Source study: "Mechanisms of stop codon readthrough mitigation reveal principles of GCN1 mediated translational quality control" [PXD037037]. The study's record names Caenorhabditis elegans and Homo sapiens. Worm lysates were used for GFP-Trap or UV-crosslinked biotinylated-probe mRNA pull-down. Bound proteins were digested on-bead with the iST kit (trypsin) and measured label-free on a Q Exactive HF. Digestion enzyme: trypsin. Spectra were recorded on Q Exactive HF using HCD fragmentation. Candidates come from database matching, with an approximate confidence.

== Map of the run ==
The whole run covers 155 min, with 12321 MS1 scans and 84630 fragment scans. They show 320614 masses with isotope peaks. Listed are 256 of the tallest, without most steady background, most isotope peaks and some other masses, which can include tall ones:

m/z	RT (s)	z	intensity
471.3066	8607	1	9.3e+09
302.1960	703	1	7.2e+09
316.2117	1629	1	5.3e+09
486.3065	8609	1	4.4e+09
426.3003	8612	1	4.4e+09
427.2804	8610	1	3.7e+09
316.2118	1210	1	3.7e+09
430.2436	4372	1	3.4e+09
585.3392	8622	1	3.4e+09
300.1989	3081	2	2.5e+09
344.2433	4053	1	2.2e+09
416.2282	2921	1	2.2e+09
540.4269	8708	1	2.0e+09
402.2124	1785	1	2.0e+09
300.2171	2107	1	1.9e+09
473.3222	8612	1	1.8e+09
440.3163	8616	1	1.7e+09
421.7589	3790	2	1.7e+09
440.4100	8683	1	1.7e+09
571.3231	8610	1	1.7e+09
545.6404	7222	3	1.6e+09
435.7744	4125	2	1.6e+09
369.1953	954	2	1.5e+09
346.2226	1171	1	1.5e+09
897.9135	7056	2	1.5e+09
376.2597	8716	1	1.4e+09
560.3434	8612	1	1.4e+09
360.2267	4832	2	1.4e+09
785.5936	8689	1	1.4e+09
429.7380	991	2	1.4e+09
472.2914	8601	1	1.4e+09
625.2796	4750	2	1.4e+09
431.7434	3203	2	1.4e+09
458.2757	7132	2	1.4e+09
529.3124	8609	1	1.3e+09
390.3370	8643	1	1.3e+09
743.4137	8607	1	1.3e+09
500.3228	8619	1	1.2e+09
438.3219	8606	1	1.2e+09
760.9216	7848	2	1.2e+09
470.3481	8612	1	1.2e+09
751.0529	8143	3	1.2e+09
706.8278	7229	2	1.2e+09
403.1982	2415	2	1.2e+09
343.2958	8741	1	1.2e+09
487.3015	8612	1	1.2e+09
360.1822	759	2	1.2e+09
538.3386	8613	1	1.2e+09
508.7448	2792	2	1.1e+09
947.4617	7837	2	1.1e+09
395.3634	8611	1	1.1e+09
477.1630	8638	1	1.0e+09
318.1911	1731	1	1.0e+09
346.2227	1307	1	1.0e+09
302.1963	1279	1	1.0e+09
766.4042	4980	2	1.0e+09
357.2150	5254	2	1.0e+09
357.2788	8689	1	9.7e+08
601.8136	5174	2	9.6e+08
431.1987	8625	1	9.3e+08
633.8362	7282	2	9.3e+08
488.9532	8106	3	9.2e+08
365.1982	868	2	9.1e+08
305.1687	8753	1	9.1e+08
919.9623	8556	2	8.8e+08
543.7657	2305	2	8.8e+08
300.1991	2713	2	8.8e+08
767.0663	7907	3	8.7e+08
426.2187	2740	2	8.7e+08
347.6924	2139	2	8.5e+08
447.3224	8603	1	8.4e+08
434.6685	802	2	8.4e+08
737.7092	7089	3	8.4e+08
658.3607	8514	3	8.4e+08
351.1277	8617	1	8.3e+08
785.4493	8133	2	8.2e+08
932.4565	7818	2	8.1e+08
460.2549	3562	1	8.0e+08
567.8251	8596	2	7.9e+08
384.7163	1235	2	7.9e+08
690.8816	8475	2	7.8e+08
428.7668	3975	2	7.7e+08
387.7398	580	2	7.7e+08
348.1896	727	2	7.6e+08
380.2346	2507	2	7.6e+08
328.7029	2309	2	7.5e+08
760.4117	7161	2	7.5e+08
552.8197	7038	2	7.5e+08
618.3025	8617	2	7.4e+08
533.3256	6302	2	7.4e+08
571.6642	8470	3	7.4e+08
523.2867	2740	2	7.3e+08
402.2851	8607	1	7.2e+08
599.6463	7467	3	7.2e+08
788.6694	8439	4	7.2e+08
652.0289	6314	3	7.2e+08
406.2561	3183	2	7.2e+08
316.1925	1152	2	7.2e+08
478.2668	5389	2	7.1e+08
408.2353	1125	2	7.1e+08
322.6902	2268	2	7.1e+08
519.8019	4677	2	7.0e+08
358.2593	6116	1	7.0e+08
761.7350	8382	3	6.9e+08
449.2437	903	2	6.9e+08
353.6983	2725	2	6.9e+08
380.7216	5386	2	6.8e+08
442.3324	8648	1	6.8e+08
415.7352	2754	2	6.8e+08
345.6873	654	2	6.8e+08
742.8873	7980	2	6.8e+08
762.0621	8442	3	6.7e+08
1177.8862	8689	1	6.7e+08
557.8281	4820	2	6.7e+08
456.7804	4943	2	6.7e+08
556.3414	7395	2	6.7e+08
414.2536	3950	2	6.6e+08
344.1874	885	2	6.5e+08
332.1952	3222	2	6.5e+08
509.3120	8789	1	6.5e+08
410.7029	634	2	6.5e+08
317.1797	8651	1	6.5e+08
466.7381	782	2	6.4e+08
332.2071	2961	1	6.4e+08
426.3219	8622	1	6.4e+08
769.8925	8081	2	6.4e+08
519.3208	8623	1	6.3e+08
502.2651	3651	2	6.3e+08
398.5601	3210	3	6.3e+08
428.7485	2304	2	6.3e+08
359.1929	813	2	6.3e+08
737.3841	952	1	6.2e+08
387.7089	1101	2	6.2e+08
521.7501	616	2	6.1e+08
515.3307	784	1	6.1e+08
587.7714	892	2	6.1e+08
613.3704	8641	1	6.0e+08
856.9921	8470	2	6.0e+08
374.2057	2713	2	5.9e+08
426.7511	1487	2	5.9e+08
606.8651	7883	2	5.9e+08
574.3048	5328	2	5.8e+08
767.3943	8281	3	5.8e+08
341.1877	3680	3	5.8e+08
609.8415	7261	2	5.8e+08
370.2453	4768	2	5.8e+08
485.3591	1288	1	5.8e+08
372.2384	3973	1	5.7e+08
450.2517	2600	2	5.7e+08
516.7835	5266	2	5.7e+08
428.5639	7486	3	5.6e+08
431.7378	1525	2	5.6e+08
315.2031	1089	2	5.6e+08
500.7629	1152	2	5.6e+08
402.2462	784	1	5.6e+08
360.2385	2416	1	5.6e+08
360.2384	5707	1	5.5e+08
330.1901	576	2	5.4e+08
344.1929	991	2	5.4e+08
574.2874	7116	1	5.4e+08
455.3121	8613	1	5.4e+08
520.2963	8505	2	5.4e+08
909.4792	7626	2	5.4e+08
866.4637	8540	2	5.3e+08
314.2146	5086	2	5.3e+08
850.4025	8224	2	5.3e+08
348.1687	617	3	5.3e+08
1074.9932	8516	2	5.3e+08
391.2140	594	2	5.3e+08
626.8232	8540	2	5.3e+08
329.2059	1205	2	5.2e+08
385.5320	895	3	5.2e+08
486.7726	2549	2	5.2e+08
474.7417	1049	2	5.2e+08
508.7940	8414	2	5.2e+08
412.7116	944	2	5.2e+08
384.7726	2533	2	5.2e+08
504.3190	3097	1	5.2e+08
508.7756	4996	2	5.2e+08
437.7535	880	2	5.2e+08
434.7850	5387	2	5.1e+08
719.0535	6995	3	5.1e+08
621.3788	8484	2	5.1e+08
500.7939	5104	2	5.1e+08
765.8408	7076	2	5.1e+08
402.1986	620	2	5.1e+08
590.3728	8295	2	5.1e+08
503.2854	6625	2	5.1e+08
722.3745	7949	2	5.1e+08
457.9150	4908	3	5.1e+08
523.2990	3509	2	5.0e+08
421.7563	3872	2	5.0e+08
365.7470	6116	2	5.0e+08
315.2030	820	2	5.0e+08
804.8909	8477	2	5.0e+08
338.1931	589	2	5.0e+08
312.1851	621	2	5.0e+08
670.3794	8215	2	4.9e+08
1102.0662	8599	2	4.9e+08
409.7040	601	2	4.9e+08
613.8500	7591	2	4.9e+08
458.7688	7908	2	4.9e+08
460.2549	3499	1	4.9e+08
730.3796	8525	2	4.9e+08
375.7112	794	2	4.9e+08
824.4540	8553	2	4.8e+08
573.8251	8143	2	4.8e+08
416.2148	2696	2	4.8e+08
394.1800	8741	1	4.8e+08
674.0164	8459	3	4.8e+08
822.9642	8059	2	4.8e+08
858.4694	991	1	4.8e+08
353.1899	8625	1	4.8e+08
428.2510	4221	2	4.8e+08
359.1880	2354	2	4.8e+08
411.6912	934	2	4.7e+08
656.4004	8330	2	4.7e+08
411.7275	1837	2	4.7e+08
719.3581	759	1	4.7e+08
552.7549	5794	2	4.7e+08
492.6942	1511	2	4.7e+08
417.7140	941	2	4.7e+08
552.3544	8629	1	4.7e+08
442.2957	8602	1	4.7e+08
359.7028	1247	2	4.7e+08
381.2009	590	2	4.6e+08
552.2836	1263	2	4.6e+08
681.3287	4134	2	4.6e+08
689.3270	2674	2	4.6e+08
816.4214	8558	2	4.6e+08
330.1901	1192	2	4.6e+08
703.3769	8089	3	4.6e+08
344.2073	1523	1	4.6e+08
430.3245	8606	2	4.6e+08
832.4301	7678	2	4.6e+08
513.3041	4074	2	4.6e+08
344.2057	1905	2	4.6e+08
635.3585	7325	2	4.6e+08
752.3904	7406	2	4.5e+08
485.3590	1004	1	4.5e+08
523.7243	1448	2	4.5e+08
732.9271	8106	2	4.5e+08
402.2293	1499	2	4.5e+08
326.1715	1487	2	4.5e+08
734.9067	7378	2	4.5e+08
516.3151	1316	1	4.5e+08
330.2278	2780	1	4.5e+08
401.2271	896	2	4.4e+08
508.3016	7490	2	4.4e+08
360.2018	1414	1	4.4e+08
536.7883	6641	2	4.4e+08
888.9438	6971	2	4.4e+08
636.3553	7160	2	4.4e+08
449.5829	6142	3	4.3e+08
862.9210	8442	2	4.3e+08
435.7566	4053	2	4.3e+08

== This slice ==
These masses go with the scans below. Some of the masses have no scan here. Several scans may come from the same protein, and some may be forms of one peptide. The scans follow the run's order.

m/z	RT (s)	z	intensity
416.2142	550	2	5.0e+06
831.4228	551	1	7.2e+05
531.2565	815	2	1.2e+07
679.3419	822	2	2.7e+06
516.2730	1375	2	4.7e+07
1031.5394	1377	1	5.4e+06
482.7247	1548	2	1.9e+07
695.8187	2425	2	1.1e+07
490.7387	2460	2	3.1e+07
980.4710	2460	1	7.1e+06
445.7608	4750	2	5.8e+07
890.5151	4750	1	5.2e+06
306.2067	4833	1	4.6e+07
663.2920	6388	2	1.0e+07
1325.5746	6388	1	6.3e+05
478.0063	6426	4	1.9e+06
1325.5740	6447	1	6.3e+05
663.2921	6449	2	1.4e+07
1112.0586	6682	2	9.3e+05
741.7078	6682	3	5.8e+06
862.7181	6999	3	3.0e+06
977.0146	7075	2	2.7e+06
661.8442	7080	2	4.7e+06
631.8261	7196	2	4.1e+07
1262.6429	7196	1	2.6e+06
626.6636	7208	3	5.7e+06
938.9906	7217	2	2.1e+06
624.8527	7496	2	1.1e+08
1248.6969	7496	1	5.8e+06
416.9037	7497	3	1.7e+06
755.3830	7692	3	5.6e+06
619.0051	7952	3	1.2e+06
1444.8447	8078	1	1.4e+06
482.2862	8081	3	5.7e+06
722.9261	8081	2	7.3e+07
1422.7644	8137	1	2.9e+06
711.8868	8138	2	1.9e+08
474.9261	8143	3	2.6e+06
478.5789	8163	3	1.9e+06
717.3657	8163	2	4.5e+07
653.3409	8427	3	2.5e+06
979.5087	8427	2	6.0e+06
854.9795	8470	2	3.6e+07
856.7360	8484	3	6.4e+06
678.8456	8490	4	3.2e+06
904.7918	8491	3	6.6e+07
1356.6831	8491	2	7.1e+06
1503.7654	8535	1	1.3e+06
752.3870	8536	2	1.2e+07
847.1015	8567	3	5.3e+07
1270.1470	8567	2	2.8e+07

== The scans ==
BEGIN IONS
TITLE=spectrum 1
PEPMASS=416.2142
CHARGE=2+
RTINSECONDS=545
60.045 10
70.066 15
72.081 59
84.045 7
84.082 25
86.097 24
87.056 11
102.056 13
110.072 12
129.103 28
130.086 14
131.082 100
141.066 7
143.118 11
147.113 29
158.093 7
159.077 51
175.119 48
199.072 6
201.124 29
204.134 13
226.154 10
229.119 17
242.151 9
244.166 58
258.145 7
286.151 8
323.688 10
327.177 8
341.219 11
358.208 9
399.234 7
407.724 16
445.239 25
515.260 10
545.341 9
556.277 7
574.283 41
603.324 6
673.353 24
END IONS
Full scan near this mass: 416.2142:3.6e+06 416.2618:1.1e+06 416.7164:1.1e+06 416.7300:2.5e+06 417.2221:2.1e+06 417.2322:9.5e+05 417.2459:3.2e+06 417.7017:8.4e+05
Ions assigned:
147.113: y1
244.166: y2
358.208: y3
445.239: y4
574.283: y5
673.353: y6
159.077: b2
258.145: b3
129.103: y1-H2O
130.086: y1-NH3
226.154: y2-H2O
556.277: y5-H2O
141.066: b2-H2O
60.045: a1
131.082: a2
201.124: int(VE-CO)
229.119: int(VE)
70.066: immonium P
72.081: immonium V
84.045: immonium E-H2O
84.082: immonium K-NH3
87.056: immonium N
102.056: immonium E
Likeliest peptide: SAVESNPK, 0.99

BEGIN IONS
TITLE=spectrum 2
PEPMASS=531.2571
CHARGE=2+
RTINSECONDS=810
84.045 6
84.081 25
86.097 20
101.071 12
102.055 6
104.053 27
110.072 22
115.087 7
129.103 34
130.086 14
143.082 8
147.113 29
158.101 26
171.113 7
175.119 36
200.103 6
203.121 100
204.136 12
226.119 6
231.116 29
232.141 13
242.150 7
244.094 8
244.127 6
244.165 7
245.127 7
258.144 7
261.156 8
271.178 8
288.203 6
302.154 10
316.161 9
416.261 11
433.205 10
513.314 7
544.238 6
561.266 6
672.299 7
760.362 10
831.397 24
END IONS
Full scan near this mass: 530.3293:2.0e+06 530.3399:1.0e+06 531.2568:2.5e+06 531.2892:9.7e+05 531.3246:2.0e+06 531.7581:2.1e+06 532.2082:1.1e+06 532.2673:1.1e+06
Ions assigned:
147.113: y1
204.136: y2
433.205: y4
561.266: y5
760.362: y7
831.397: y8
231.116: b2
302.154: b3
129.103: y1-H2O
130.086: y1-NH3
544.238: y5-NH3
672.299: y6-NH3
203.121: a2
115.087: int(AA-CO)
143.082: int(AA)
171.113: int(VA)
200.103: int(AQ)
242.150: int(VAA)
84.045: immonium Q-NH3
84.081: immonium K-NH3
101.071: immonium Q
104.053: immonium M
Likeliest peptide: MVAAQQNN[Deamidated]GK, 0.95

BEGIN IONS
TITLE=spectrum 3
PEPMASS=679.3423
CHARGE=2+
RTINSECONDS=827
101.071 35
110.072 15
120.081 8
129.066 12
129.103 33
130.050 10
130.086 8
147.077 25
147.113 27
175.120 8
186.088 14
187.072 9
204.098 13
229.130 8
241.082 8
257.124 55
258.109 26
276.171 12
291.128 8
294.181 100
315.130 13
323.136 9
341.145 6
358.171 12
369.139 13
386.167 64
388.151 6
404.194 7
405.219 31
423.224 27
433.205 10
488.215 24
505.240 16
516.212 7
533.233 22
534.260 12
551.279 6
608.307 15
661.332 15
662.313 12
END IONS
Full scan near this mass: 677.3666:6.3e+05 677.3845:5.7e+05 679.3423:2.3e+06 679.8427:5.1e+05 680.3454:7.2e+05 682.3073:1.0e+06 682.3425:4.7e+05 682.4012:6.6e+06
Ions assigned:
147.077: y1
204.098: y2
291.128: y3
129.066: y1-H2O
130.050: y1-NH3
186.088: y2-H2O
187.072: y2-NH3
101.071: immonium Q
110.072: immonium H
Likeliest peptide: ATHTQK[Carboxymethyl]TIQSGQ, 0.30; alternatively RFTSKDEAEFK, 0.20

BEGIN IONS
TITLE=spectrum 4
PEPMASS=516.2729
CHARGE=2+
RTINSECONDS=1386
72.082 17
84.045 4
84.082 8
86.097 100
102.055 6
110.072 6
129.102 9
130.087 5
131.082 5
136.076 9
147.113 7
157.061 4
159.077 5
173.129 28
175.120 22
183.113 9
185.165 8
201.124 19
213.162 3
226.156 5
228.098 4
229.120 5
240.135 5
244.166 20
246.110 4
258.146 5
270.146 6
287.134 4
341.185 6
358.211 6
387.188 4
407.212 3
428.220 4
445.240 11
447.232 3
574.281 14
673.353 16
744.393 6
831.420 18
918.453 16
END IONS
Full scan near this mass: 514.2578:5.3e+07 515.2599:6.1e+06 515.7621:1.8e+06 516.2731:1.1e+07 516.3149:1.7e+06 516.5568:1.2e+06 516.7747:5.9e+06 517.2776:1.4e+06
Compared with scan 1, the neutral mass is about 200.12 Da heavier. The peaks in common include that scan's y1, y2, y3, y4, y5 and y6.
Ions assigned:
147.113: y1
244.166: y2
358.211: y3
445.240: y4
574.281: y5
673.353: y6
744.393: y7
831.420: y8
918.453: y9
201.124: b2
129.102: y1-H2O
130.087: y1-NH3
226.156: y2-H2O
428.220: y4-NH3
407.212: y8-H2O++
183.113: b2-H2O
270.146: b3-H2O
341.185: b4-H2O
173.129: a2
131.082: int(SA-CO)
159.077: int(SA)
228.098: int(SSA-H2O)
229.120: int(VE)
240.135: int(SAV-H2O)
246.110: int(SSA)
258.146: int(SAV)
387.188: int(SAVE)
72.082: immonium V
84.045: immonium E-H2O
84.082: immonium K-NH3
86.097: immonium L/I
102.055: immonium E
Likeliest peptide: ISSAVESNPK, 0.99

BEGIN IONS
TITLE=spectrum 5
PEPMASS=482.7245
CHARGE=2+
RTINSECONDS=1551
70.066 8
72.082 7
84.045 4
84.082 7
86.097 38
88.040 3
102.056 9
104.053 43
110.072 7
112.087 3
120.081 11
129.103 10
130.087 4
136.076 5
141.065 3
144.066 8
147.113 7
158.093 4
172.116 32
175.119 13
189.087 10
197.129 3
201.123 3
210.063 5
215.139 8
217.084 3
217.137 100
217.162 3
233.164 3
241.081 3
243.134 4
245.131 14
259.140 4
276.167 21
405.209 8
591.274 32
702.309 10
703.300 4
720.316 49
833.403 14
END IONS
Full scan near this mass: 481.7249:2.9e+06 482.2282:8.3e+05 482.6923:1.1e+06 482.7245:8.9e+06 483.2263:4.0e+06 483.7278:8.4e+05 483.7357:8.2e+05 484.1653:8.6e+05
Ions assigned:
175.119: y1
276.167: y2
405.209: y3
591.274: y5
720.316: y6
833.403: y7
245.131: b2
158.093: y1-NH3
259.140: y2-NH3
702.309: y6-H2O
217.137: a2
215.139: int(LE-CO)
243.134: int(LE)
84.045: immonium E-H2O
86.097: immonium L/I
102.056: immonium E
104.053: immonium M
112.087: immonium R-NH3
Likeliest peptide: MLEGEETR, 0.99

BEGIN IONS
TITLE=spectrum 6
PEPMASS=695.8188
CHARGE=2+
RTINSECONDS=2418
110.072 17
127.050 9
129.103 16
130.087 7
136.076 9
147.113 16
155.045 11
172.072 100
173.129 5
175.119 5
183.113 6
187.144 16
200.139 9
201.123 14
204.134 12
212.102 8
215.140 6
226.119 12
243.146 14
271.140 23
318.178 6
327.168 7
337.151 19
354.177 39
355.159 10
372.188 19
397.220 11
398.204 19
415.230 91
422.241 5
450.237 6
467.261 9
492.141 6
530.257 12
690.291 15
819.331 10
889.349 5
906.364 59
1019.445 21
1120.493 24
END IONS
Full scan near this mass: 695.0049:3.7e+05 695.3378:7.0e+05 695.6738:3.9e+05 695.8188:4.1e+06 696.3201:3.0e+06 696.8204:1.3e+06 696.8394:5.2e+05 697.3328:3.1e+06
Ions assigned:
147.113: y1
204.134: y2
318.178: y3
415.230: y4
530.257: y5
690.291: y6
819.331: y7
906.364: y8
1019.445: y9
1120.493: y10
172.072: b2
271.140: b3
372.188: b4
129.103: y1-H2O
130.087: y1-NH3
397.220: y4-H2O
398.204: y4-NH3
155.045: b2-NH3
354.177: b4-H2O
355.159: b4-NH3
467.261: b5-H2O
243.146: a3
173.129: int(VT-CO)
183.113: int(VT-H2O)
187.144: int(TI-CO)
201.123: int(VT)
212.102: int(PN)
215.140: int(TI)
492.141: int(SEC[Carbamidomethyl]D)
Likeliest peptide: GNVTISEC[Carbamidomethyl]DPNGK, 0.99

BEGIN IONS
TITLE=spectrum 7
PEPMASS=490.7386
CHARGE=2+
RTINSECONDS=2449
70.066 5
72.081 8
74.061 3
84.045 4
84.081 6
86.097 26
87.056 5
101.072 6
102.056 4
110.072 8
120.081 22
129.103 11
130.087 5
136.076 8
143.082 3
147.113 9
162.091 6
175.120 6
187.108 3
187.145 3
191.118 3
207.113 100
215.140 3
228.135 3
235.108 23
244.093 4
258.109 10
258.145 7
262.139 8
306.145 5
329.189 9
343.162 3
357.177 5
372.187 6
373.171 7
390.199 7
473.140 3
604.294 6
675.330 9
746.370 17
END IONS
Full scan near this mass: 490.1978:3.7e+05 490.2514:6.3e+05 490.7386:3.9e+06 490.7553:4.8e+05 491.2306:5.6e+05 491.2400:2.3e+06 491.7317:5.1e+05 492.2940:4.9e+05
Ions assigned:
147.113: y1
262.139: y2
390.199: y3
604.294: y5
675.330: y6
746.370: y7
235.108: b2
306.145: b3
129.103: y1-H2O
130.087: y1-NH3
372.187: y3-H2O
373.171: y3-NH3
207.113: a2
143.082: int(AA)
228.135: int(VQ)
244.093: int(QD)
258.109: int(AAD)
343.162: int(DVQ)
357.177: int(AADV)
72.081: immonium V
84.045: immonium Q-NH3
84.081: immonium K-NH3
101.072: immonium Q
120.081: immonium F
Likeliest peptide: SFAADVQDK, 0.99

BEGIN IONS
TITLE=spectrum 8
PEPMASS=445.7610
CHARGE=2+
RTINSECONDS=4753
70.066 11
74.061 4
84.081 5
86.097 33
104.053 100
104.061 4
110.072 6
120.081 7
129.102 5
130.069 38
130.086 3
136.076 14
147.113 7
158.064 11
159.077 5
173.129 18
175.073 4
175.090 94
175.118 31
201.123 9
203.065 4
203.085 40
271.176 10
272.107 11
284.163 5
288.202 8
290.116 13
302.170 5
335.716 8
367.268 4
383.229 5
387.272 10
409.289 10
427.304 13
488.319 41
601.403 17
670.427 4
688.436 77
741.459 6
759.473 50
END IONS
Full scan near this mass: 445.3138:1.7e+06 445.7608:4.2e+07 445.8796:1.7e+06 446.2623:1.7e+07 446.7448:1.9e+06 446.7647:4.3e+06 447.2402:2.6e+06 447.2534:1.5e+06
Ions assigned:
175.118: y1
288.202: y2
387.272: y3
488.319: y4
601.403: y5
688.436: y6
759.473: y7
203.085: b2
290.116: b3
271.176: y2-NH3
670.427: y6-H2O
335.716: y6-H2O++
741.459: y7-H2O
272.107: b3-H2O
175.090: a2
159.077: int(AS)
173.129: int(SL-CO)
201.123: int(SL)
284.163: int(SLT-H2O)
302.170: int(SLT)
74.061: immonium T
86.097: immonium L/I
104.053: immonium M
Likeliest peptide: MASLTVIR, 0.99

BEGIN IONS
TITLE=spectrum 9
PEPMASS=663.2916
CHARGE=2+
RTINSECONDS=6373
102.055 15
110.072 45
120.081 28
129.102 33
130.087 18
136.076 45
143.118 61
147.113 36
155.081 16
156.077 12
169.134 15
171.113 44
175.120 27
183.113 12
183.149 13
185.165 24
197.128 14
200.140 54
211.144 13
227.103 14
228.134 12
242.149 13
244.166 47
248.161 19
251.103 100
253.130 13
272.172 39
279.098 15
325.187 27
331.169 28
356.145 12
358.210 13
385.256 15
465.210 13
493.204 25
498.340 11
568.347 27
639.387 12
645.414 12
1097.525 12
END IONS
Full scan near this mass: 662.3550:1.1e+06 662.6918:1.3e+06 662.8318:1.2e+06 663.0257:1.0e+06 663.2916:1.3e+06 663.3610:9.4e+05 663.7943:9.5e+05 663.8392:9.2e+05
Ions assigned:
147.113: y1
248.161: y2
279.098: b2
129.102: y1-H2O
130.087: y1-NH3
251.103: a2
120.081: immonium F
136.076: immonium Y
Likeliest peptide: DYDFM[Oxidation]NYITK, 0.90

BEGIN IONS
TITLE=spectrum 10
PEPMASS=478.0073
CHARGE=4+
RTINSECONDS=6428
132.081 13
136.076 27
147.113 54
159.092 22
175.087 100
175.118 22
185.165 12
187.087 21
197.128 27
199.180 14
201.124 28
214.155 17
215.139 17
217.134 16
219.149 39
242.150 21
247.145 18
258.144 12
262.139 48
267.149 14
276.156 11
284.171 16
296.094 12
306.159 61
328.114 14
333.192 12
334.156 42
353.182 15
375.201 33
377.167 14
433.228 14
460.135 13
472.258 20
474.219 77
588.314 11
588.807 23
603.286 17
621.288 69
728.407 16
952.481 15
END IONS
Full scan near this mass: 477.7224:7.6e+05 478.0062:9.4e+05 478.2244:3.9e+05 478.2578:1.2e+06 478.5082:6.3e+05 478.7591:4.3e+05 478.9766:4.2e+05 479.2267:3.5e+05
Ions assigned:
147.113: y1
284.171: y2
728.407: y6
433.228: y7++
952.481: y8
247.145: b2
375.201: b3
472.258: b4
603.286: b5
588.314: b15+++
267.149: y2-NH3
588.807: y10-NH3++
219.149: a2
Likeliest peptide: FVQPMIQISHEITTHK, 0.99

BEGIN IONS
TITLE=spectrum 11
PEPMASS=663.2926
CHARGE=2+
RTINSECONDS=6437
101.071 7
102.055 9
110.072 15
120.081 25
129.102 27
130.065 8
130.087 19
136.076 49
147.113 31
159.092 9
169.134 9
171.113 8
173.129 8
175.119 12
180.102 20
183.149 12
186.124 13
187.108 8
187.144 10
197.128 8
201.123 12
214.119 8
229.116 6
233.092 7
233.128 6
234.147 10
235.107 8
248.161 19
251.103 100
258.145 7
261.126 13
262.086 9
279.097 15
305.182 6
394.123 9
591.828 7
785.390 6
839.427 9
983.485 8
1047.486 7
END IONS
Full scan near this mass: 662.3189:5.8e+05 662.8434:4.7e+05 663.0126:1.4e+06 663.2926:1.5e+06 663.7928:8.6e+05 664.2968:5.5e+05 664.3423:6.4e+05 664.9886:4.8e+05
The same precursor as scan 9. The peaks in common include scan 9's b2, y1 and y2.
Ions assigned:
147.113: y1
248.161: y2
785.390: y6
1047.486: y8
279.097: b2
394.123: b3
129.102: y1-H2O
130.087: y1-NH3
983.485: y8-CH4SO
251.103: a2
262.086: int(M[Oxidation]N)
120.081: immonium F
136.076: immonium Y
Likeliest peptide: DYDFM[Oxidation]NYITK, 0.99

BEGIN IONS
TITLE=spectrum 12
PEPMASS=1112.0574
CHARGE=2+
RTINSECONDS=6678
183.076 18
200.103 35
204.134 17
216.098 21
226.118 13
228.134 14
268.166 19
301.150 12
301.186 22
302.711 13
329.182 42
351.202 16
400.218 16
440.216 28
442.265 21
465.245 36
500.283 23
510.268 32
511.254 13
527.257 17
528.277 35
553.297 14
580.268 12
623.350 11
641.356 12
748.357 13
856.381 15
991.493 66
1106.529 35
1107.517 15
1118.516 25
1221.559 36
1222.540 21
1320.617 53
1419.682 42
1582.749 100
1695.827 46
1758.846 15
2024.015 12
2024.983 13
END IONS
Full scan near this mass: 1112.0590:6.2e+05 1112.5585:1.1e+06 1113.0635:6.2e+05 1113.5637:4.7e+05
Ions assigned:
204.134: y2
351.202: y3
465.245: y4
580.268: y5
748.357: y7
991.493: y9
1106.529: y10
1221.559: y11
1320.617: y12
1419.682: y13
1582.749: y14
1695.827: y15
2024.015: y19
200.103: b2
301.150: b3
528.277: b6
641.356: b7
1758.846: b17
183.076: b2-NH3
510.268: b6-H2O
511.254: b6-NH3
623.350: b7-H2O
500.283: a6
216.098: int(TGG)
228.134: int(GGL)
329.182: int(TGGL)
Likeliest peptide: AQTGGLIYVVDDSRPAN[Deamidated]NFGK, 0.99

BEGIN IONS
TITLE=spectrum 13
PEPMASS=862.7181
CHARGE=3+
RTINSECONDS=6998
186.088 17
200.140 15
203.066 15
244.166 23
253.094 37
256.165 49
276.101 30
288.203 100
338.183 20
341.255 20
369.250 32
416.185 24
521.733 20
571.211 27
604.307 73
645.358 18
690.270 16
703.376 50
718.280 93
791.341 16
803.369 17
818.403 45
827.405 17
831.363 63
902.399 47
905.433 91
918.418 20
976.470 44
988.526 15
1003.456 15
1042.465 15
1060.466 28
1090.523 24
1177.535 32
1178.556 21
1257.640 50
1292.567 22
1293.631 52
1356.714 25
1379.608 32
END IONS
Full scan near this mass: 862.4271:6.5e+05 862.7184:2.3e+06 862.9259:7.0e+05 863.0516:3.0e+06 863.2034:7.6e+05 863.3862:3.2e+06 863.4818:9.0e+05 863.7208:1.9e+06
Ions assigned:
288.203: y2
604.307: y5
703.376: y6
818.403: y7
905.433: y8
976.470: y9
1090.523: y10
1177.535: y11
1292.567: y12
1379.608: y13
253.094: b2
571.211: b6
718.280: b7
831.363: b8
416.185: b8++
902.399: b9
1003.456: b10
1060.466: b11
1042.465: b11-H2O
521.733: b11-H2O++
803.369: a8
186.088: int(NA)
203.066: int(DS)
Likeliest peptide: HDSSSGFLATGFSDSNASDVSNDLR, 0.99

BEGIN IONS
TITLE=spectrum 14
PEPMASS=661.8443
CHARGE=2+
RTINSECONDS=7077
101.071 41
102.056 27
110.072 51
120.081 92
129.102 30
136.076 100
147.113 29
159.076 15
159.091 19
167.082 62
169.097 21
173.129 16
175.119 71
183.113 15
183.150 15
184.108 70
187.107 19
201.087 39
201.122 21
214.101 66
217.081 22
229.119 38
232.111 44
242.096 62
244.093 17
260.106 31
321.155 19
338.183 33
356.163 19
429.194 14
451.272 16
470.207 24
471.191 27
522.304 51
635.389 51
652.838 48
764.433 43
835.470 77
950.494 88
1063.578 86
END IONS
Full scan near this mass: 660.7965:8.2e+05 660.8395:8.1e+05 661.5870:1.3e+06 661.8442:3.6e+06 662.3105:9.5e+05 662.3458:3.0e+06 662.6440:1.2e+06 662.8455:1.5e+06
Ions assigned:
175.119: y1
338.183: y2
451.272: y3
522.304: y4
635.389: y5
764.433: y6
835.470: y7
950.494: y8
1063.578: y9
260.106: b2
321.155: y2-NH3
242.096: b2-H2O
356.163: b3-NH3
470.207: b4-H2O
471.191: b4-NH3
101.071: a1
232.111: a2
652.838: parent-H2O++
201.087: int(AE)
201.122: int(LD-CO)
229.119: int(LD)
102.056: immonium E
136.076: immonium Y
Likeliest peptide: QMLDAEIAIYR, 0.99

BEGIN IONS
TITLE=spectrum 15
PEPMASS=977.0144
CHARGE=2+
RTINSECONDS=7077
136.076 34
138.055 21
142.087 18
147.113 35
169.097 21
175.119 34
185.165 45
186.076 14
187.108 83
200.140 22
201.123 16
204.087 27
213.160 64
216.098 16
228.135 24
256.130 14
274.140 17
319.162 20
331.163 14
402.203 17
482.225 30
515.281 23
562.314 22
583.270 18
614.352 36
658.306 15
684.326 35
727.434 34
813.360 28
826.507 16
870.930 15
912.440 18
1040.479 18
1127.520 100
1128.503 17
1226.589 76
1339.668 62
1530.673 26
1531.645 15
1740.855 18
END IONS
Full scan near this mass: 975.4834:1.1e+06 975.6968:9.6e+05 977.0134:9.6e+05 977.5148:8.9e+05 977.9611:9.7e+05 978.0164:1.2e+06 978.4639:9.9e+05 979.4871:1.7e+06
Ions assigned:
147.113: y1
319.162: y3
482.225: y4
583.270: y5
684.326: y6
813.360: y7
912.440: y8
1040.479: y9
1127.520: y10
1226.589: y11
1339.668: y12
1740.855: y16
870.930: y16++
213.160: b2
614.352: b6
727.434: b7
826.507: b8
562.314: b11-NH3++
185.165: a2
169.097: int(VS-H2O)
187.108: int(VS)
200.140: int(QV-CO)
216.098: int(SQ)
228.135: int(QV)
256.130: int(SK[Carboxymethyl]-H2O)
274.140: int(SK[Carboxymethyl])
331.163: int(GSK[Carboxymethyl])
136.076: immonium Y
Likeliest peptide: VLAGSK[Carboxymethyl]LVSQVETTYGDK, 0.70

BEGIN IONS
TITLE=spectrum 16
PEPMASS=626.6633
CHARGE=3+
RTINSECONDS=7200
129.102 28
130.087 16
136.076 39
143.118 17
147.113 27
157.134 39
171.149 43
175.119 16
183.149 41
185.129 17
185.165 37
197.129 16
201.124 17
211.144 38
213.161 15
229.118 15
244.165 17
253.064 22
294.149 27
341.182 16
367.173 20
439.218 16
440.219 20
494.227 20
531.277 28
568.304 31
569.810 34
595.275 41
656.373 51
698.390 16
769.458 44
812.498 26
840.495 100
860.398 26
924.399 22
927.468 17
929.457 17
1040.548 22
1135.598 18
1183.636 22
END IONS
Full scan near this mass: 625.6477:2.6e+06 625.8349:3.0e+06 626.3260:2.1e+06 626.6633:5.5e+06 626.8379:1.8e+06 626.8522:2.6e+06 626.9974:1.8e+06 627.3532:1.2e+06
Ions assigned:
147.113: y1
294.149: y2
494.227: y4
595.275: y5
924.399: y8
656.373: b6
769.458: b7
840.495: b8
1183.636: b11
129.102: y1-H2O
130.087: y1-NH3
531.277: y5-CH4SO
860.398: y8-CH4SO
143.118: a2
244.165: a3
812.498: a8
Likeliest peptide: GITRLDLAIDDVTAEM[Oxidation]K isolated at M+1, 0.99

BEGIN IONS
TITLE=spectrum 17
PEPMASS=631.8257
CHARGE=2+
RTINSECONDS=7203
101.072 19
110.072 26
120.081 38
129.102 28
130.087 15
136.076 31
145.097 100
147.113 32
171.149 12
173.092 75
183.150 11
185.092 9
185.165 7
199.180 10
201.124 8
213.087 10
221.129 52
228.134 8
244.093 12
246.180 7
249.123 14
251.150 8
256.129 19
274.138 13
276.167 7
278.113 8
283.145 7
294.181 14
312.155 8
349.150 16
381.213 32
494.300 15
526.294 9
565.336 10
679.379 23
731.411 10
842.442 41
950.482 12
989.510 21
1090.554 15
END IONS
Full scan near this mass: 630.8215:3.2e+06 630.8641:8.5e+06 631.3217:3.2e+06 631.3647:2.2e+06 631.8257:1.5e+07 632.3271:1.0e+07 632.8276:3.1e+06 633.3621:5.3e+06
Ions assigned:
147.113: y1
294.181: y2
381.213: y3
494.300: y4
565.336: y5
679.379: y6
842.442: y7
989.510: y8
1090.554: y9
173.092: b2
274.138: b3
129.102: y1-H2O
130.087: y1-NH3
256.129: b3-H2O
145.097: a2
201.124: int(LS)
221.129: int(TF-CO)
249.123: int(TF)
278.113: int(YN)
349.150: int(YNA)
120.081: immonium F
136.076: immonium Y
Likeliest peptide: TATFYNALSFK, 0.99

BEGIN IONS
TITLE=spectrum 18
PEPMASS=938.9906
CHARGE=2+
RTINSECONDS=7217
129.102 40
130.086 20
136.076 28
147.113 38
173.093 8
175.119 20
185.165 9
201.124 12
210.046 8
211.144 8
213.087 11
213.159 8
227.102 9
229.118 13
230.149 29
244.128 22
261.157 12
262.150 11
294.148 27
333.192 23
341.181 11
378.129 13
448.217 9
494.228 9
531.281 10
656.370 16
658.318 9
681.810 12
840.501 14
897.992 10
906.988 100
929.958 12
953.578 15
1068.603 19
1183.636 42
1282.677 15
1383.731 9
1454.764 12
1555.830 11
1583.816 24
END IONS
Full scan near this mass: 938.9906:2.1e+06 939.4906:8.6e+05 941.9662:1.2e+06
Ions assigned:
147.113: y1
294.148: y2
494.228: y4
656.370: b6
840.501: b8
953.578: b9
1068.603: b10
1183.636: b11
1282.677: b12
1383.731: b13
1454.764: b14
1583.816: b15
129.102: y1-H2O
130.086: y1-NH3
230.149: y2-CH4SO
1555.830: a15
906.988: parent-CH4SO++
Likeliest peptide: GITRLDLAIDDVTAEM[Oxidation]K, 0.99

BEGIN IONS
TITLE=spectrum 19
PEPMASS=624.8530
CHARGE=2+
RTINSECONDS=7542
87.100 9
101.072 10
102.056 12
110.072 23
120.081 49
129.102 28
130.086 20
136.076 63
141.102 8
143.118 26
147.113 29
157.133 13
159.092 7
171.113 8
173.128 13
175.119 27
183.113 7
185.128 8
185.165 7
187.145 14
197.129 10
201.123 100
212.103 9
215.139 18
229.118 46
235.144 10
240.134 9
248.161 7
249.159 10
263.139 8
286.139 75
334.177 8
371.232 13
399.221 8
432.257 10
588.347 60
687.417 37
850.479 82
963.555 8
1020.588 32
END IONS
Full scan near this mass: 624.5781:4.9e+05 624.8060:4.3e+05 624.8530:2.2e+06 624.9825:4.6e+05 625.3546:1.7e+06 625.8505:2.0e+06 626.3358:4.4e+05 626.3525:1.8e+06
Ions assigned:
175.119: y1
432.257: y4
588.347: y6
687.417: y7
850.479: y8
963.555: y9
1020.588: y10
229.118: b2
286.139: b3
399.221: b4
201.123: a2
371.232: a4
143.118: int(IG-CO)
171.113: int(IG)
235.144: int(YV-CO)
263.139: int(YV)
334.177: int(GIY)
136.076: immonium Y
Likeliest peptide: DIGIYVGVTGVR, 0.99

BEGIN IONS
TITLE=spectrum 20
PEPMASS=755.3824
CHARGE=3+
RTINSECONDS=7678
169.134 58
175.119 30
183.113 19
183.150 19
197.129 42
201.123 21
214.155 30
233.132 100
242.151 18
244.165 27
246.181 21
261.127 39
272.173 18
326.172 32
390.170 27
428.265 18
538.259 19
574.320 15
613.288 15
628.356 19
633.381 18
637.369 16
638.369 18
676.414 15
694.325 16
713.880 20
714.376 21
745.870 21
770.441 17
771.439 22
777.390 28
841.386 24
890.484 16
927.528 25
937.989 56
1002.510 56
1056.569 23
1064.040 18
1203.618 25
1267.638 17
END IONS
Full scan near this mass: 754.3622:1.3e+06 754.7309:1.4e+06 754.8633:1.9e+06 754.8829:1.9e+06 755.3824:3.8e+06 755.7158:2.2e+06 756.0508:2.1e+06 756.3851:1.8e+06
Ions assigned:
246.181: y2
574.320: y5
937.989: y17++
1002.510: y18++
261.127: b2
390.170: b3
197.129: b2-CH4SO
326.172: b3-CH4SO
233.132: a2
Likeliest peptide: M[Oxidation]LEGEETRVGLTQMVEQAVK, 0.90

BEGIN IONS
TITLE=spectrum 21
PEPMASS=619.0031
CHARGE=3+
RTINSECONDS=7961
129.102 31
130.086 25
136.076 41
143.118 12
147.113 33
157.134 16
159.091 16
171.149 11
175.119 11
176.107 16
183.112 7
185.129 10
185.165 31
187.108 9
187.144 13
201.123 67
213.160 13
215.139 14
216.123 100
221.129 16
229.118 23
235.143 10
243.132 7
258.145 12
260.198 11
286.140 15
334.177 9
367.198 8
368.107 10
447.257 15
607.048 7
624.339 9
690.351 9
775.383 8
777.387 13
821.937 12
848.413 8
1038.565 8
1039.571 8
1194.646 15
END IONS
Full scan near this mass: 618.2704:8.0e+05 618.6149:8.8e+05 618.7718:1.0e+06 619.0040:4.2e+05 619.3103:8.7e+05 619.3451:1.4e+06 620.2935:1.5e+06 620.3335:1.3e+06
Against scan 19, the neutral mass is about 606.30 Da heavier. Recurring here: that scan's b2 and b3. Shifted by that mass: that scan's y4 to 1038.565 (y9 here), y6 to 1194.646 (y11 here).
Ions assigned:
147.113: y1
260.198: y2
1038.565: y9
1194.646: y11
229.118: b2
286.140: b3
129.102: y1-H2O
130.086: y1-NH3
201.123: a2
258.145: a3
334.177: int(GIY)
447.257: int(IGIY)
136.076: immonium Y
1039.571: y9 isotope
Likeliest peptide: DIGIYVGVTGVRDSYLK, 0.90

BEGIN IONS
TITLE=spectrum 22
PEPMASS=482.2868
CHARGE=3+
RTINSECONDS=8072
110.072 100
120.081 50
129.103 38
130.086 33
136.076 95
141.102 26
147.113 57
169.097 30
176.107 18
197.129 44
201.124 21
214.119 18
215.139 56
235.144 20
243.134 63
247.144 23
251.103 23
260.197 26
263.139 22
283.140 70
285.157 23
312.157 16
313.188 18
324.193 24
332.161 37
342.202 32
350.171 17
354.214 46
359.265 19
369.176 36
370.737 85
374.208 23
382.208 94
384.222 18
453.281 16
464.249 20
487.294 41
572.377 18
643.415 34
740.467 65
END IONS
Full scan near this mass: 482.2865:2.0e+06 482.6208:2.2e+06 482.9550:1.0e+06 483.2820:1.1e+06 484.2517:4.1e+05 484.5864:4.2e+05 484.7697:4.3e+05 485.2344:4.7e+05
Ions assigned:
147.113: y1
260.197: y2
359.265: y3
572.377: y5
643.415: y6
740.467: y7
370.737: y7++
243.134: b2
342.202: b3
129.103: y1-H2O
130.086: y1-NH3
324.193: b3-H2O
215.139: a2
141.102: int(PA-CO)
169.097: int(PA)
201.124: int(SI)
214.119: int(NV)
235.144: int(VY-CO)
251.103: int(YS)
263.139: int(VY)
283.140: int(PAN)
285.157: int(ANV)
313.188: int(NVV)
332.161: int(VYS-H2O)
350.171: int(VYS)
382.208: int(PANV)
384.222: int(ANVV)
136.076: immonium Y
Likeliest peptide: EIVYSIPANVVIK, 0.99

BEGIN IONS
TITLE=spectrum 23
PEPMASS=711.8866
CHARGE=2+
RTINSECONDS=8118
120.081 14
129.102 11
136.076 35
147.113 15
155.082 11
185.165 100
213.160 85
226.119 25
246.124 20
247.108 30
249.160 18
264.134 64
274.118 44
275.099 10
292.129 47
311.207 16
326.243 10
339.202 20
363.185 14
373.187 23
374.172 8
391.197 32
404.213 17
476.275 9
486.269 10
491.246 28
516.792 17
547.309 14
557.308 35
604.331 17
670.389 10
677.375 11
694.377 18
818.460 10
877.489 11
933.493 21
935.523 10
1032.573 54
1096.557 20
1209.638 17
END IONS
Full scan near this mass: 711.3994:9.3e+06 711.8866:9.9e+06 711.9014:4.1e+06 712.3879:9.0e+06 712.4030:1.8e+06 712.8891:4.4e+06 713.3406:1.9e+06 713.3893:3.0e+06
Ions assigned:
147.113: y1
363.185: y3
476.275: y4
547.309: y5
694.377: y6
935.523: y9
1032.573: y10
516.792: y10++
292.129: b2
391.197: b3
129.102: y1-H2O
274.118: b2-H2O
275.099: b2-NH3
373.187: b3-H2O
374.172: b3-NH3
264.134: a2
155.082: int(PG)
226.119: int(PGA)
339.202: int(PGAI)
486.269: int(PGAIF)
557.308: int(PGAIFA)
120.081: immonium F
136.076: immonium Y
Likeliest peptide: QYVPGAIFAITDK, 0.99
Further peaks fit a co-eluting peptide: IVLYDTLLSGAEK (2+), giving b2 213.160, b3 326.243, y4 404.213, y5 491.246, b5 604.331, y8 818.460, y9 933.493, y10 1096.557, y11 1209.638

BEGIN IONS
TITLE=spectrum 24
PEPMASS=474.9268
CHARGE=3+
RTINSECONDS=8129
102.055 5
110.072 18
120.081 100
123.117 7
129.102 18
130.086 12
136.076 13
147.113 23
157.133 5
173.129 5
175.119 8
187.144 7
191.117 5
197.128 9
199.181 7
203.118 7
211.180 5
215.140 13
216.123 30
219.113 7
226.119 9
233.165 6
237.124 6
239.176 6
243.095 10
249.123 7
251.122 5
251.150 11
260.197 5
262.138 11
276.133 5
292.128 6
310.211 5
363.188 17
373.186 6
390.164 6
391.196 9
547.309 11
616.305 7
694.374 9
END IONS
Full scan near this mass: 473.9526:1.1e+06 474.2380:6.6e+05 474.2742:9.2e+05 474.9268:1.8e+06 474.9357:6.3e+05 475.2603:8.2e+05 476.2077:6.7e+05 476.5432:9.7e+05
The same neutral mass as scan 23, in a different charge state and at about the same time. Shared peaks include that scan's b2, b3, y1, y3, y5 and y6.
Ions assigned:
147.113: y1
262.138: y2
363.188: y3
547.309: y5
694.374: y6
292.128: b2
391.196: b3
616.305: b6
129.102: y1-H2O
130.086: y1-NH3
373.186: b3-H2O
187.144: int(IT-CO)
191.117: int(FA-CO)
197.128: int(VP)
215.140: int(IT)
219.113: int(FA)
226.119: int(PGA)
120.081: immonium F
136.076: immonium Y
Likeliest peptide: QYVPGAIFAITDK, 0.99

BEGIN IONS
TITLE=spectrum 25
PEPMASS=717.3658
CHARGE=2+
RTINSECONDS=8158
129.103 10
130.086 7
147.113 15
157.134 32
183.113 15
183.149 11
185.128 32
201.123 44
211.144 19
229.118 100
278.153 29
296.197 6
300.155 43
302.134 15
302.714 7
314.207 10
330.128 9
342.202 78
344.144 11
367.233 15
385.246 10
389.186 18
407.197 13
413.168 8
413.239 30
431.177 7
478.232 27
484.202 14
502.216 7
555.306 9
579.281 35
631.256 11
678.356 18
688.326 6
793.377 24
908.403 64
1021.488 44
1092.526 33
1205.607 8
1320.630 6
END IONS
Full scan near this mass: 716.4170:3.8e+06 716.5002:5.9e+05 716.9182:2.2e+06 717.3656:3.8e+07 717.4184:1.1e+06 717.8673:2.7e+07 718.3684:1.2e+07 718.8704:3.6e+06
Ions assigned:
147.113: y1
278.153: y2
407.197: y3
478.232: y4
579.281: y5
678.356: y6
793.377: y7
908.403: y8
1021.488: y9
1092.526: y10
1205.607: y11
1320.630: y12
229.118: b2
342.202: b3
413.239: b4
129.103: y1-H2O
130.086: y1-NH3
389.186: y3-H2O
201.123: a2
314.207: a3
385.246: a4
157.134: int(LA-CO)
185.128: int(LA)
300.155: int(DLA)
302.134: int(TAE)
330.128: int(DDV)
344.144: int(IDD)
431.177: int(DDVT)
Likeliest peptide: LDLAIDDVTAEMK, 0.99

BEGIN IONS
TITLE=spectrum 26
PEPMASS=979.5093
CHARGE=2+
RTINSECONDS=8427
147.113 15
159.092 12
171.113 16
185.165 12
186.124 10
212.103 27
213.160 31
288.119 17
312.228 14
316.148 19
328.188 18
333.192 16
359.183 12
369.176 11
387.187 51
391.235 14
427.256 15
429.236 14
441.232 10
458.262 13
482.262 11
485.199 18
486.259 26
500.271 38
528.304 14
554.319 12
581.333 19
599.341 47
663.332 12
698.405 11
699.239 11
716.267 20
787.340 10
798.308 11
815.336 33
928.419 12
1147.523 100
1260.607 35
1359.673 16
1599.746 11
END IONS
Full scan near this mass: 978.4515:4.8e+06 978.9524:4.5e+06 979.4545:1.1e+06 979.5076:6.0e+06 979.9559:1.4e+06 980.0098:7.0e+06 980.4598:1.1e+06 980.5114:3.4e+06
Ions assigned:
147.113: y1
333.192: y2
663.332: y5
1147.523: y10
1260.607: y11
1359.673: y12
171.113: b2
387.187: b4
486.259: b5
599.341: b6
698.405: b7
369.176: b4-H2O
581.333: b6-H2O
458.262: a5
185.165: int(VL-CO)
213.160: int(VL)
288.119: int(ATD)
312.228: int(VLV)
328.188: int(DVL)
427.256: int(DVLV)
429.236: int(TDVL)
485.199: int(PSGNE)
159.092: immonium W
Likeliest peptide: VATDVLVLPSGNEC[Carbamidomethyl]AVWK, 0.99

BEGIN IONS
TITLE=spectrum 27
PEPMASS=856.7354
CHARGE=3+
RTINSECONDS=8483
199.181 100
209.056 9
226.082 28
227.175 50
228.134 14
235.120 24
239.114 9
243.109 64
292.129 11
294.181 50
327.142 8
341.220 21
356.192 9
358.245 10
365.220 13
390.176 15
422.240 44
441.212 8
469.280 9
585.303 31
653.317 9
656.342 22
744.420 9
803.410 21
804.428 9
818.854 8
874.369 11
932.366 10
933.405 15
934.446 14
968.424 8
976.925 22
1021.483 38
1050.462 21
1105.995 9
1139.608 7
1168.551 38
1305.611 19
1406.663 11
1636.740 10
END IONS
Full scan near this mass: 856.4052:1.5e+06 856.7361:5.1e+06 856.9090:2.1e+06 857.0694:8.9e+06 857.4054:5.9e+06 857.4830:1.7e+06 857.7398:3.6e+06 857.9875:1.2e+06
Ions assigned:
294.181: y2
365.220: y3
422.240: y4
585.303: y5
656.342: y6
803.410: y7
934.446: y8
1021.483: y9
1168.551: y10
1305.611: y11
653.317: y11++
1406.663: y12
818.854: y14++
933.405: y16++
976.925: y17++
1050.462: y18++
227.175: b2
341.220: b3
469.280: b4
804.428: b7
874.369: y15-NH3++
968.424: y17-NH3++
1105.995: y19-NH3++
199.181: a2
228.134: int(LN)
239.114: int(TH)
243.109: int(NQ)
292.129: int(AYG)
356.192: int(LNQ)
390.176: int(NQF)
Likeliest peptide: LLNQFSTQDDTHFSMFAYGAFK, 0.99

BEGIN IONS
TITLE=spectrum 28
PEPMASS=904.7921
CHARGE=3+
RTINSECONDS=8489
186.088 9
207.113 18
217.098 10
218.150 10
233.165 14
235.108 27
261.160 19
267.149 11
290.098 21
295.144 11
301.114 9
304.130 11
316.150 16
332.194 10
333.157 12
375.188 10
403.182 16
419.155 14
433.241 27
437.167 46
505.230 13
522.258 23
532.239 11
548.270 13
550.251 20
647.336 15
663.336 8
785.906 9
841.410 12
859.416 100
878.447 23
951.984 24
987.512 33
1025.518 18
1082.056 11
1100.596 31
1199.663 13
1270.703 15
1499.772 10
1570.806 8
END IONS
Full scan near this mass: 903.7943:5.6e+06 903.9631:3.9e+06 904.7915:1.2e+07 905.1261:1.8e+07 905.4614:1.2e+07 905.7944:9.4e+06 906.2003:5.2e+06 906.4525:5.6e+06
Ions assigned:
218.150: y2
332.194: y3
433.241: y4
548.270: y5
647.336: y6
859.416: y8
987.512: y9
1100.596: y10
1199.663: y11
1270.703: y12
1499.772: y14
1570.806: y15
785.906: y15++
878.447: y17++
951.984: y18++
1025.518: y19++
1082.056: y20++
235.108: b2
437.167: b4
550.251: b5
663.336: b6
841.410: y8-H2O
217.098: b2-H2O
304.130: b3-H2O
419.155: b4-H2O
532.239: b5-H2O
207.113: a2
522.258: a5
186.088: int(GQ)
233.165: int(LF-CO)
261.160: int(LF)
267.149: int(FF-CO)
290.098: int(SSD)
295.144: int(FF)
301.114: int(AND)
316.150: int(SDI)
333.157: int(FGQ)
403.182: int(SSDI)
Likeliest peptide: FSSDILFFGQANDAVLKPDVDTNAK, 0.99

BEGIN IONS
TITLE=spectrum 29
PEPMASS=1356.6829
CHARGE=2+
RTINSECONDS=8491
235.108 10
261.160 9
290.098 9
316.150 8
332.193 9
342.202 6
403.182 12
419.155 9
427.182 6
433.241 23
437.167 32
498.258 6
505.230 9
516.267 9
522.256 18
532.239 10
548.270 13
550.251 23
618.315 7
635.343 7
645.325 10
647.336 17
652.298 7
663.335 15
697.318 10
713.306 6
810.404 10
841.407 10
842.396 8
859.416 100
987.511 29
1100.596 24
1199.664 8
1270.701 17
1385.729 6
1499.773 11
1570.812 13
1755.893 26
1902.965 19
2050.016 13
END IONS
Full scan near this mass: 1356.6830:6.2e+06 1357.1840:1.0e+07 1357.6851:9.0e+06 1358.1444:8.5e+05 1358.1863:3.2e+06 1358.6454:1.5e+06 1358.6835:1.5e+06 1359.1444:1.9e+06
Same neutral mass as scan 28, at another charge and at about the same time. Recurring here: that scan's y6, y8, y9, y10, y11, y12, y14 and y15.
Ions assigned:
332.193: y3
433.241: y4
548.270: y5
647.336: y6
859.416: y8
987.511: y9
1100.596: y10
1199.664: y11
1270.701: y12
1385.729: y13
1499.773: y14
1570.812: y15
1755.893: y17
1902.965: y18
2050.016: y19
235.108: b2
437.167: b4
550.251: b5
663.335: b6
810.404: b7
841.407: y8-H2O
842.396: y8-NH3
419.155: b4-H2O
532.239: b5-H2O
645.325: b6-H2O
522.256: a5
635.343: a6
261.160: int(LF)
290.098: int(SSD)
316.150: int(SDI)
342.202: int(DIL)
403.182: int(SSDI)
427.182: int(PDVD)
Likeliest peptide: FSSDILFFGQANDAVLKPDVDTNAK, 0.99

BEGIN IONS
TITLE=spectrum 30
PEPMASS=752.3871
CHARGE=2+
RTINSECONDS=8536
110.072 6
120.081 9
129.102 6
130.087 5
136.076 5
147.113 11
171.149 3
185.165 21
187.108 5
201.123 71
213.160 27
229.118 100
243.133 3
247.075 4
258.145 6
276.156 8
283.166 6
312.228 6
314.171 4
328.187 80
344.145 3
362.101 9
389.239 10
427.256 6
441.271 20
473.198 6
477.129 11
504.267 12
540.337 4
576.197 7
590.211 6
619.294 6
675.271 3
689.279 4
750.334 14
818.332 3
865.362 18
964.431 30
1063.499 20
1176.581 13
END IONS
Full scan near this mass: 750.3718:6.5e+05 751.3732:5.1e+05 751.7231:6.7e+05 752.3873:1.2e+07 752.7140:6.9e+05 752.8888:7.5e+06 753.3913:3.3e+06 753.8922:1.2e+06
Ions assigned:
147.113: y1
276.156: y2
389.239: y3
504.267: y4
619.294: y5
750.334: y6
865.362: y7
964.431: y8
1063.499: y9
1176.581: y10
229.118: b2
328.187: b3
441.271: b4
540.337: b5
129.102: y1-H2O
130.087: y1-NH3
258.145: y2-H2O
201.123: a2
185.165: int(IV-CO)
213.160: int(IV)
243.133: int(LE)
247.075: int(DM)
312.228: int(VLV)
314.171: int(VVD)
344.145: int(DDL)
362.101: int(DMD)
427.256: int(LVVD)
477.129: int(DMDD)
Likeliest peptide: DIVLVVDMDDLEK, 0.99

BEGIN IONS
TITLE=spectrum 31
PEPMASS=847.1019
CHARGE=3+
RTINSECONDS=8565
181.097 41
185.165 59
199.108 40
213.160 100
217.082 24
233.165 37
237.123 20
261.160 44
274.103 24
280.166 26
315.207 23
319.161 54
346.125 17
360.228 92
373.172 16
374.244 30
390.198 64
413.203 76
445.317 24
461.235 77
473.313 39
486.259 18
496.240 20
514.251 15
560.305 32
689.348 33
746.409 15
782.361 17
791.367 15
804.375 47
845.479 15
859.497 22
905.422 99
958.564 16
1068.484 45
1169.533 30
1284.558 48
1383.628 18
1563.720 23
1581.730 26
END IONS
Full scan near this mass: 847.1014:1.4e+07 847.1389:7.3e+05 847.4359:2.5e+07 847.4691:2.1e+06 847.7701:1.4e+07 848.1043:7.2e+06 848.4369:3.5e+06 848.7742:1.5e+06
Ions assigned:
319.161: y3
390.198: y4
461.235: y5
560.305: y6
689.348: y7
804.375: y8
905.422: y9
1068.484: y10
1169.533: y11
1284.558: y12
1383.628: y13
1581.730: y15
791.367: y15++
213.160: b2
360.228: b3
473.313: b4
859.497: b8
958.564: b9
373.172: y4-NH3
1563.720: y15-H2O
782.361: y15-H2O++
185.165: a2
445.317: a4
181.097: int(PT-H2O)
199.108: int(PT)
217.082: int(TD)
233.165: int(LF-CO)
261.160: int(LF)
274.103: int(TDG)
346.125: int(TDE)
374.244: int(LFI)
413.203: int(PTVD)
514.251: int(PTVDT)
Likeliest peptide: VLFILTDGVPTVDTYTDEVAAGDK, 0.99

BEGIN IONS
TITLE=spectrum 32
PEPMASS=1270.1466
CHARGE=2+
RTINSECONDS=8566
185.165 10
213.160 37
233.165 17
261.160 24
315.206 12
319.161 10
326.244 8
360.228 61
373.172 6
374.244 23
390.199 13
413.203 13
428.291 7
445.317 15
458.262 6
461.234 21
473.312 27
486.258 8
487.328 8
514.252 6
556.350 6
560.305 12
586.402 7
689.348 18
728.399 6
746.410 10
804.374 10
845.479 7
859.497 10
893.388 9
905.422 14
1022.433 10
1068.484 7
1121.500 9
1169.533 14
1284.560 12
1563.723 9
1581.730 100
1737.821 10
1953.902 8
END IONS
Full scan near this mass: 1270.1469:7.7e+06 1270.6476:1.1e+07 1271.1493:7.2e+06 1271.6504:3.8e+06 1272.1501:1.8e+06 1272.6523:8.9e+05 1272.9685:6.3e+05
Same neutral mass as scan 31, at another charge and at about the same time. Recurring here: scan 31's y6, y7, y8, y9, y10, y11, y12 and y15.
Ions assigned:
319.161: y3
390.199: y4
461.234: y5
560.305: y6
689.348: y7
804.374: y8
905.422: y9
1068.484: y10
1169.533: y11
1284.560: y12
1581.730: y15
1737.821: y17
1953.902: y19
213.160: b2
360.228: b3
473.312: b4
586.402: b5
859.497: b8
373.172: y4-NH3
1563.723: y15-H2O
185.165: a2
445.317: a4
233.165: int(LF-CO)
261.160: int(LF)
374.244: int(LFI)
413.203: int(PTVD)
487.328: int(LFIL)
514.252: int(PTVDT)
Likeliest peptide: VLFILTDGVPTVDTYTDEVAAGDK, 0.99

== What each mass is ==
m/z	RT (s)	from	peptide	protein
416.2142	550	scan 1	SAVESNPK	VWFA domain-containing protein (O76836)
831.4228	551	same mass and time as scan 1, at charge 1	SAVESNPK	VWFA domain-containing protein (O76836)
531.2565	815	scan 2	MVAAQQNN[Deamidated]GK	VWFA domain-containing protein (O76836)
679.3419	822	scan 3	ATHTQK[Carboxymethyl]TIQSGQ (only a guess)	ifb-1, if the peptide is right
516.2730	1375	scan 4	ISSAVESNPK	VWFA domain-containing protein (O76836)
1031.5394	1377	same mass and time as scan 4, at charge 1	ISSAVESNPK	VWFA domain-containing protein (O76836)
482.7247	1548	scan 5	MLEGEETR	ifb-1
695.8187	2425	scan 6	GNVTISEC[Carbamidomethyl]DPNGK	ifb-1
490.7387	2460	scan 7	SFAADVQDK	VWFA domain-containing protein (O76836)
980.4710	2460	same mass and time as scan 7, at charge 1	SFAADVQDK	VWFA domain-containing protein (O76836)
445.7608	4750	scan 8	MASLTVIR	VWFA domain-containing protein (O76836)
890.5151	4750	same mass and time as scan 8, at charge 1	MASLTVIR	VWFA domain-containing protein (O76836)
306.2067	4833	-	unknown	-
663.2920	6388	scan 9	DYDFM[Oxidation]NYITK	VWFA domain-containing protein (O76836)
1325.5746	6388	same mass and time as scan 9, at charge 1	DYDFM[Oxidation]NYITK	VWFA domain-containing protein (O76836)
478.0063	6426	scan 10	FVQPMIQISHEITTHK	emb-5
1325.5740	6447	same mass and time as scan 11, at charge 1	DYDFM[Oxidation]NYITK	VWFA domain-containing protein (O76836)
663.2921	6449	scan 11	DYDFM[Oxidation]NYITK	VWFA domain-containing protein (O76836)
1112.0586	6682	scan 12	AQTGGLIYVVDDSRPAN[Deamidated]NFGK	VWFA domain-containing protein (O76836)
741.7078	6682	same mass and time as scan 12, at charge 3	AQTGGLIYVVDDSRPAN[Deamidated]NFGK	VWFA domain-containing protein (O76836)
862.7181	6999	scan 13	HDSSSGFLATGFSDSNASDVSNDLR	VWFA domain-containing protein (O76836)
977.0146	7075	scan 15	VLAGSK[Carboxymethyl]LVSQVETTYGDK (uncertain)	VWFA domain-containing protein (O76836), if the peptide is right
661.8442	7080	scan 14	QMLDAEIAIYR	ifb-1
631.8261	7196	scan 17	TATFYNALSFK	VWFA domain-containing protein (O76836)
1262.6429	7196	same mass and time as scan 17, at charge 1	TATFYNALSFK	VWFA domain-containing protein (O76836)
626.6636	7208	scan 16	GITRLDLAIDDVTAEM[Oxidation]K isolated at M+1	VWFA domain-containing protein (O76836)
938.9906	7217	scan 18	GITRLDLAIDDVTAEM[Oxidation]K	VWFA domain-containing protein (O76836)
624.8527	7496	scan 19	DIGIYVGVTGVR	VWFA domain-containing protein (O76836)
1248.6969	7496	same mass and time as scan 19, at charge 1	DIGIYVGVTGVR	VWFA domain-containing protein (O76836)
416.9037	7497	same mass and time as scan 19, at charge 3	DIGIYVGVTGVR	VWFA domain-containing protein (O76836)
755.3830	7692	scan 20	M[Oxidation]LEGEETRVGLTQMVEQAVK	ifb-1
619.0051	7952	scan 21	DIGIYVGVTGVRDSYLK	VWFA domain-containing protein (O76836)
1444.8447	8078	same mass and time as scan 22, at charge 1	EIVYSIPANVVIK	ifb-1
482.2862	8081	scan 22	EIVYSIPANVVIK	ifb-1
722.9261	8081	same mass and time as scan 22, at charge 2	EIVYSIPANVVIK	ifb-1
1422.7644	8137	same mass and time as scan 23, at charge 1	QYVPGAIFAITDK	VWFA domain-containing protein (O76836)
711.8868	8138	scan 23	QYVPGAIFAITDK	VWFA domain-containing protein (O76836)
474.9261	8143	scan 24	QYVPGAIFAITDK	VWFA domain-containing protein (O76836)
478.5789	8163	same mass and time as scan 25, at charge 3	LDLAIDDVTAEMK	VWFA domain-containing protein (O76836)
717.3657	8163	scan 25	LDLAIDDVTAEMK	VWFA domain-containing protein (O76836)
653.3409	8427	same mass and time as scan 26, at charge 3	VATDVLVLPSGNEC[Carbamidomethyl]AVWK	lem-2
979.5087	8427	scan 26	VATDVLVLPSGNEC[Carbamidomethyl]AVWK	lem-2
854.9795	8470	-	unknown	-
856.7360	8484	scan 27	LLNQFSTQDDTHFSMFAYGAFK	VWFA domain-containing protein (O76836)
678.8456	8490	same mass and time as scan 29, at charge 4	FSSDILFFGQANDAVLKPDVDTNAK	VWFA domain-containing protein (O76836)
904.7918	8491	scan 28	FSSDILFFGQANDAVLKPDVDTNAK	VWFA domain-containing protein (O76836)
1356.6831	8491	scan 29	FSSDILFFGQANDAVLKPDVDTNAK	VWFA domain-containing protein (O76836)
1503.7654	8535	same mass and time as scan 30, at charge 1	DIVLVVDMDDLEK	VWFA domain-containing protein (O76836)
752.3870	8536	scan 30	DIVLVVDMDDLEK	VWFA domain-containing protein (O76836)
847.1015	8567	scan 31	VLFILTDGVPTVDTYTDEVAAGDK	VWFA domain-containing protein (O76836)
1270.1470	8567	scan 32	VLFILTDGVPTVDTYTDEVAAGDK	VWFA domain-containing protein (O76836)

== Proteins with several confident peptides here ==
- Scans 1, 2, 4, 7, 8, 9, 11, 12, 13, 16, 17, 18, 19, 21, 23, 24, 25, 27, 28, 29, 30, 31 and 32: 18 peptides of VWFA domain-containing protein (CELE_T19D12.4, O76836). These scans cover residues 14-23, 57-81, 92-100, 183-195, 202-209, 257-267, 284-296, 298-324, 490-513, 656-672, 681-705, 718-738 and 801-832 of its 1028 residues. Scan 15 may belong here too.
- Scans 5, 6, 14, 20 and 22: 5 peptides of Intermediate filament protein ifb-1 (ifb-1, Q19289). These scans cover residues 413-423, 425-444, 476-488 and 517-529 of its 589 residues. Scan 3 may belong here too.